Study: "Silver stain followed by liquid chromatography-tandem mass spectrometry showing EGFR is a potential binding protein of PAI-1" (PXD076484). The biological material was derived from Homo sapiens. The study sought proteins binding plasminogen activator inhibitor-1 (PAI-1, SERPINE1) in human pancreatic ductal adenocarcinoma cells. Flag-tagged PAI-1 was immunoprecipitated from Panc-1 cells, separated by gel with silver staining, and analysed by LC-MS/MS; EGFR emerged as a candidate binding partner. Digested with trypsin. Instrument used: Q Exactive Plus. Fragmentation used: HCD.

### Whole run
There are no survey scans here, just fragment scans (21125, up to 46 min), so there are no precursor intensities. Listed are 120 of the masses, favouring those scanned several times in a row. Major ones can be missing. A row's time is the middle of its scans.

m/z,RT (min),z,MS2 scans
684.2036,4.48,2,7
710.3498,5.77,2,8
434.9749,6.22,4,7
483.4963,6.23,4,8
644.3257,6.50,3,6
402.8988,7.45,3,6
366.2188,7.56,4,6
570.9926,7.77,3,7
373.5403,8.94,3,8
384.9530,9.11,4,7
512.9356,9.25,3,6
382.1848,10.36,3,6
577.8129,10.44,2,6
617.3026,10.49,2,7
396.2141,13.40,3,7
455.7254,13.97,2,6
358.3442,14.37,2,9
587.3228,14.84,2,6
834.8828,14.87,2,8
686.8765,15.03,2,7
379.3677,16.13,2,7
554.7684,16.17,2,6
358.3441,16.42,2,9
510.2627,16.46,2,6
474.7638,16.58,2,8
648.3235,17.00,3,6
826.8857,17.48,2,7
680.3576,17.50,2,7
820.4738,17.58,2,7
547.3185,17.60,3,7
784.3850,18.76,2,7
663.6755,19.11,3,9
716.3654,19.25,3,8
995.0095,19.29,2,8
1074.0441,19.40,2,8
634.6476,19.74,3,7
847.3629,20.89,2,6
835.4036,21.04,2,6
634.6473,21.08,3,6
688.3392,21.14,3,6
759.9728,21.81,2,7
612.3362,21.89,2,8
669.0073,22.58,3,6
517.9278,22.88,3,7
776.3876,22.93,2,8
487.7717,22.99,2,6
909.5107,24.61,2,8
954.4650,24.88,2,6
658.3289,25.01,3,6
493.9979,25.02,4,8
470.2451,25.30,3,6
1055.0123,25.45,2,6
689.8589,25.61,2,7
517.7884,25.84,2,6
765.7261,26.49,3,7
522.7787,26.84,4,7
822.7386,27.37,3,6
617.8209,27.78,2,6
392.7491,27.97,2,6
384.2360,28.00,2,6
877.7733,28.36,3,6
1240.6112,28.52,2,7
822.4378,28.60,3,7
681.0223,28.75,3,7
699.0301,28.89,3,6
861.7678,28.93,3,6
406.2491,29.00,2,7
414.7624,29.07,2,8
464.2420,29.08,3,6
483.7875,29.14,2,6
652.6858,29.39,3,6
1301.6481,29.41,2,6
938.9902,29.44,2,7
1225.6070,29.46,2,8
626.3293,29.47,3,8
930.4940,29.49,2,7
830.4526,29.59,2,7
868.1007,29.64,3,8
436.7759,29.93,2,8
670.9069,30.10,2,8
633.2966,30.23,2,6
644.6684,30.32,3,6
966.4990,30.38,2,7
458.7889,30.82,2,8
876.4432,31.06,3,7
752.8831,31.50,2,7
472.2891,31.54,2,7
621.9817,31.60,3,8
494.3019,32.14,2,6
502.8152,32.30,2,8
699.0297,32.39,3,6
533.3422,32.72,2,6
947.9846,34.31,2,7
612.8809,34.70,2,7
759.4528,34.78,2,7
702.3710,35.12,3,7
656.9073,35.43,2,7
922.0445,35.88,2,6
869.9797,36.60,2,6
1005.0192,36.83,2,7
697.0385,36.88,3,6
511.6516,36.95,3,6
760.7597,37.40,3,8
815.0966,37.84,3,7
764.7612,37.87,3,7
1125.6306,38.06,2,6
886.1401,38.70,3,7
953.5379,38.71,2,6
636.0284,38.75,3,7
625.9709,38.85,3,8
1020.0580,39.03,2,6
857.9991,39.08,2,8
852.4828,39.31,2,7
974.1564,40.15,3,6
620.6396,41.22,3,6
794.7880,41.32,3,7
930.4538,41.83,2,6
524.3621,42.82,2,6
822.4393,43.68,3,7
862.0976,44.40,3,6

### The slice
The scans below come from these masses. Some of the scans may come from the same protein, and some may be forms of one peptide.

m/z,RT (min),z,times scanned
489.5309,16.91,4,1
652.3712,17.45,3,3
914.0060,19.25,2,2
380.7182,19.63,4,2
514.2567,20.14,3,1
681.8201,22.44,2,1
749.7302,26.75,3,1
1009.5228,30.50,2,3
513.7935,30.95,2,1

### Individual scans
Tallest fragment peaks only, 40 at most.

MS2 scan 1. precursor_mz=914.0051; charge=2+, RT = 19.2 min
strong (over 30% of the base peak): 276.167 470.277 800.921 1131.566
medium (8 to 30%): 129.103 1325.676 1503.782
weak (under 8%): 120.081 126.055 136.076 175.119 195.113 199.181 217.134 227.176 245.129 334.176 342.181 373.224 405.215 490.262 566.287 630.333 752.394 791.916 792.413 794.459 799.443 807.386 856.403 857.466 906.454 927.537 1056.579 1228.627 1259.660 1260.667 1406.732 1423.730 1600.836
Peak identities: 120.081 = imm F | 175.119 = y1 | 195.113 = int. PP | 199.181 = a2 | 217.134 = int. PF-CO | 227.176 = b2 | 245.129 = int. PF | 276.167 = y2 | 342.181 = int. PPF | 373.224 = int. PFK | 470.277 = int. PPFK | 490.262 = y4 | 566.287 = y10++ | 630.333 = y11++ | 752.394 = y13++ | 791.916 = y14-H2O++ | 792.413 = y14-NH3++ | 800.921 = y14++ | 807.386 = y7 | 857.466 = y15++ | 906.454 = y8 | 1131.566 = y10 | 1259.660 = y11 | 1406.732 = y12 | 1503.782 = y13 | 1600.836 = y14
Leading candidate: LLPPFKPQVTSEVDTR
Posterior probability: 0.99
Protein: RAC-beta serine/threonine-protein kinase (AKT2, P31751)
Probably co-isolated: GIYAYGFEKPSAIQQR (2+), giving 334.176 = b3 | 405.215 = b4 | 799.443 = y7 | 927.537 = y8 | 1056.579 = y9 | 1260.667 = y11 | 1423.730 = y12

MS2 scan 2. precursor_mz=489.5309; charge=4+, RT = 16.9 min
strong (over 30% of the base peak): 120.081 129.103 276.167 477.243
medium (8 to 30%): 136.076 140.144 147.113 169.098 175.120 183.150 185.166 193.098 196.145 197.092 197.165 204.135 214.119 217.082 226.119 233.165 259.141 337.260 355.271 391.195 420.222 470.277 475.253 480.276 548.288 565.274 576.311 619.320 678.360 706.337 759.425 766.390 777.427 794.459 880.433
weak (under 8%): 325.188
Compared with scan 1, the neutral mass is about 128.10 Da heavier. Shared peaks include that scan's y1 and y2. Shifted by that mass: that scan's b2 to 355.271 (b3 here).
Peak identities: 120.081 = imm F | 175.120 = y1 | 259.141 = y2-NH3 | 276.167 = y2 | 325.188 = int. PQV | 337.260 = b3-H2O | 355.271 = b3 | 391.195 = y3 | 470.277 = int. PPFK | 706.337 = y6
Leading candidate: KLLPPFKPQVTSEVDTR
Posterior probability: 0.90
Protein: RAC-beta serine/threonine-protein kinase (AKT2, P31751)

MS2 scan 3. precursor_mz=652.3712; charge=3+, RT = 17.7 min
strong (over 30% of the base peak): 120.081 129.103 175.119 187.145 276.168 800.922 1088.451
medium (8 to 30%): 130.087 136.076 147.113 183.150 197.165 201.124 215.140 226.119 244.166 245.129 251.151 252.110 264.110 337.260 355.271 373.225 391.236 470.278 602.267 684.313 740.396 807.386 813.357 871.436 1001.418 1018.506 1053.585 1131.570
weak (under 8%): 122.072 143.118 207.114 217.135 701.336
The same neutral mass as scan 2, in a different charge state. Shared peaks include scan 2's b3, y1 and y2.
Peak identities: 120.081 = imm F | 175.119 = y1 | 276.168 = y2 | 337.260 = b3-H2O | 355.271 = b3 | 373.225 = int. PFK | 470.278 = int. PPFK | 800.922 = y14++ | 807.386 = y7 | 1131.570 = y10
Leading candidate: KLLPPFKPQVTSEVDTR
Posterior probability: 0.90
Protein: RAC-beta serine/threonine-protein kinase (AKT2, P31751)
Probably co-isolated: TLSGMESYC[Carbamidomethyl]VR (2+), giving 215.140 = b2 | 684.313 = y5 | 813.357 = y6 | 1001.418 = y8 | 1088.451 = y9

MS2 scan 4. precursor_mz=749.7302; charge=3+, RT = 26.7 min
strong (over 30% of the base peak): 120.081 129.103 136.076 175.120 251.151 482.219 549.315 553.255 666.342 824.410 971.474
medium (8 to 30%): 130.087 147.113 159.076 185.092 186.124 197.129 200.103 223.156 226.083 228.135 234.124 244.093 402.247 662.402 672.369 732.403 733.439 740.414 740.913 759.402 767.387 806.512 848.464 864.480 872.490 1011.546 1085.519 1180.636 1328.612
Peak identities: 120.081 = imm F | 159.076 = int. GT | 175.120 = y1 | 226.083 = int. NE-H2O | 228.135 = int. LN | 244.093 = int. NE | 482.219 = y3 | 553.255 = y4 | 666.342 = y5 | 767.387 = y6 | 824.410 = y7 | 971.474 = y8 | 1085.519 = y9 | 1328.612 = y11
Leading candidate: TKHLLNVINENFGTLAFC[Carbamidomethyl]R
Posterior probability: 0.98
Protein: Methionine aminopeptidase 2 (METAP2, P50579)
Probably co-isolated: HLYKELMGPWNKDEISTTDAIFVQR (4+), giving 251.151 = b2 | 402.247 = y3 | 549.315 = y4 | 662.402 = y5 | 733.439 = y6 | 848.464 = y7

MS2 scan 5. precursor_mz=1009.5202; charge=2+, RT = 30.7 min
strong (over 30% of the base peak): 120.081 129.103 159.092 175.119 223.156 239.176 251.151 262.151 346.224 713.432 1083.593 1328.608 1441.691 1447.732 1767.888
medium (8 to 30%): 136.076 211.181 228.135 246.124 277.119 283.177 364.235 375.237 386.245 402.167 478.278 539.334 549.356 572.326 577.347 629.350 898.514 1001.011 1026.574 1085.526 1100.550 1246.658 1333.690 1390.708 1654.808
Compared with scan 4, this peptide measures about 229.14 Da lighter. The peaks in common include scan 4's y1, y9 and y11.
Peak identities: 120.081 = imm F | 175.119 = y1 | 223.156 = a2 | 228.135 = int. LN | 251.151 = b2 | 346.224 = b3-H2O | 364.235 = b3 | 478.278 = b4 | 577.347 = b5 | 1001.011 = precursor-NH3++ | 1085.526 = y9 | 1328.608 = y11 | 1441.691 = y12 | 1654.808 = y14 | 1767.888 = y15
Leading candidate: HLLNVINENFGTLAFC[Carbamidomethyl]R
Posterior probability: 0.90
Protein: Methionine aminopeptidase 2 (METAP2, P50579)

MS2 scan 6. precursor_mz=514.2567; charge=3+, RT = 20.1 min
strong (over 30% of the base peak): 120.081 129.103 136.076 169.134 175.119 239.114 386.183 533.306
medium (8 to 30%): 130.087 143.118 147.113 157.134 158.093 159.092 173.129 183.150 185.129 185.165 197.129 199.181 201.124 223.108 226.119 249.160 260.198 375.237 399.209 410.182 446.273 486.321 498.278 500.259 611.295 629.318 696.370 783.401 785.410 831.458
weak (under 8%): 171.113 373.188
Peak identities: 120.081 = imm F | 136.076 = imm Y | 158.093 = y1-NH3 | 173.129 = int. SI-CO | 175.119 = y1 | 201.124 = int. SI | 226.119 = int. PQ | 239.114 = b2 | 373.188 = int. FPQ | 375.237 = y3 | 386.183 = b3 | 446.273 = y4 | 533.306 = y5 | 611.295 = b5 | 696.370 = y6 | 783.401 = y7
Leading candidate: THFPQFSYSASIR
Posterior probability: 0.99
Protein: RAC-beta serine/threonine-protein kinase (AKT2, P31751)

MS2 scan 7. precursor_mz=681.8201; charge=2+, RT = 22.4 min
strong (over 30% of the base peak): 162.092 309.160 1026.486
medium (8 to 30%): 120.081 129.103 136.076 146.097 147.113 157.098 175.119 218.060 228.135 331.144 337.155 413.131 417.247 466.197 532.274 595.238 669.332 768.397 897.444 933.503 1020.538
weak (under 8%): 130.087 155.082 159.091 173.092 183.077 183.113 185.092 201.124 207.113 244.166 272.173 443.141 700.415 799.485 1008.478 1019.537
Peak identities: 120.081 = imm F | 136.076 = imm Y | 146.097 = a1 | 175.119 = y1 | 309.160 = a2 | 337.155 = b2 | 417.247 = y3 | 466.197 = b3 | 532.274 = y4 | 595.238 = b4 | 669.332 = y5 | 768.397 = y6 | 897.444 = y7 | 1008.478 = y8-H2O | 1026.486 = y8
Leading candidate: [Delta:H(2)C(2)]-FYEEVHDLER
Posterior probability: 0.75
Protein: Nucleosome assembly protein 1-like 4 (NAP1L4, Q99733) (or a close relative), if the peptide is right

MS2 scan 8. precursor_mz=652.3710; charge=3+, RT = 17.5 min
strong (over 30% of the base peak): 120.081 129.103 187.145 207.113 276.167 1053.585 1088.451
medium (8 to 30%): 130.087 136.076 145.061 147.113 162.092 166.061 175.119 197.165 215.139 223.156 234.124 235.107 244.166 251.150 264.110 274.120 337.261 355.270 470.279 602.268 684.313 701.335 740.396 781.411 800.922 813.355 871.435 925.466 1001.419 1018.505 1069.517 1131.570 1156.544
Same precursor as scan 3 and at about the same time. Shared peaks include that scan's b3, y1, y2, y10 and y14++.
Peak identities: 120.081 = imm F | 175.119 = y1 | 276.167 = y2 | 337.261 = b3-H2O | 355.270 = b3 | 470.279 = int. PPFK | 800.922 = y14++ | 1131.570 = y10
Leading candidate: KLLPPFKPQVTSEVDTR
Posterior probability: 0.90
Protein: RAC-beta serine/threonine-protein kinase (AKT2, P31751)
Probably co-isolated: TLSGMESYC[Carbamidomethyl]VR (2+), giving 215.139 = b2 | 684.313 = y5 | 813.355 = y6 | 1001.419 = y8 | 1088.451 = y9

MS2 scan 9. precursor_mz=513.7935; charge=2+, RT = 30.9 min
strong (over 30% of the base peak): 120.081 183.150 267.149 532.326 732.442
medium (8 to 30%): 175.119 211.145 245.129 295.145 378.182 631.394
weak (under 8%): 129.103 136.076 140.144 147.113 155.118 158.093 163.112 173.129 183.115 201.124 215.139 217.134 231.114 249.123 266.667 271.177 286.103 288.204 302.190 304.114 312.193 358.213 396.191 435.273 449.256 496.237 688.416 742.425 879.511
Peak identities: 120.081 = imm F | 158.093 = y1-NH3 | 173.129 = int. TV-CO | 175.119 = y1 | 183.115 = int. TV-H2O | 201.124 = int. TV | 217.134 = int. PF-CO | 231.114 = int. FT-H2O | 245.129 = int. PF | 249.123 = int. FT | 266.667 = y4++ | 267.149 = a2 | 271.177 = y2-NH3 | 288.204 = y2 | 295.145 = b2 | 358.213 = y6-NH3++ | 378.182 = b3-H2O | 396.191 = b3 | 435.273 = y3 | 532.326 = y4 | 631.394 = y5 | 732.442 = y6 | 879.511 = y7
Leading candidate: FFTVPFLR
Posterior probability: 0.99
Protein: UDP-N-acetylhexosamine pyrophosphorylase (UAP1, Q16222)

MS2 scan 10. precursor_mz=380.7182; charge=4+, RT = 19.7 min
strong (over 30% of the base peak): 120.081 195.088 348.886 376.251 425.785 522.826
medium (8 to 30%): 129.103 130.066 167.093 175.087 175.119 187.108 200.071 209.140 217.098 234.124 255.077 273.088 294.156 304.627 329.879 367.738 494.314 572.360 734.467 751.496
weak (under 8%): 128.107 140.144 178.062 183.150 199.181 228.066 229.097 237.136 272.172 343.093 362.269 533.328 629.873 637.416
Peak identities: 120.081 = imm F | 167.093 = int. GH-CO | 175.119 = y1 | 195.088 = int. GH | 209.140 = int. HV-CO | 234.124 = a2 | 237.136 = int. HV | 272.172 = y2 | 294.156 = int. VGH | 329.879 = y8+++ | 348.886 = y9+++ | 367.738 = y6-NH3++ | 376.251 = y6++ | 425.785 = y7++ | 494.314 = y8++ | 522.826 = y9++ | 572.360 = y10++ | 629.873 = y11++ | 637.416 = y5-NH3 | 734.467 = y6-NH3 | 751.496 = y6
Leading candidate: NFDVGHVPIRLPR
Posterior probability: 0.99
Protein: Methionine aminopeptidase 2 (METAP2, P50579)

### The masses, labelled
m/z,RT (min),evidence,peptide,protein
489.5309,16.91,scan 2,KLLPPFKPQVTSEVDTR,AKT2
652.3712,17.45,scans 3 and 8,KLLPPFKPQVTSEVDTR,AKT2
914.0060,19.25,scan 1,LLPPFKPQVTSEVDTR,AKT2
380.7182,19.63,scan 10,NFDVGHVPIRLPR,METAP2
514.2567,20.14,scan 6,THFPQFSYSASIR,AKT2
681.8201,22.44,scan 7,[Delta:H(2)C(2)]-FYEEVHDLER (uncertain),"NAP1L4 (or a close relative), if the peptide is right"
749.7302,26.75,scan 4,TKHLLNVINENFGTLAFC[Carbamidomethyl]R,METAP2
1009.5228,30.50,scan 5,HLLNVINENFGTLAFC[Carbamidomethyl]R,METAP2
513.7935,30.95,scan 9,FFTVPFLR,UAP1

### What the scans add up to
- Scans 1, 2, 3, 6 and 8: 3 peptides of RAC-beta serine/threonine-protein kinase (AKT2, P31751). These scans cover residues 421-437 and 468-480 of its 481 residues.
- Scans 4, 5 and 10: 3 peptides of Methionine aminopeptidase 2 (METAP2, P50579). These scans cover residues 386-417 of its 478 residues.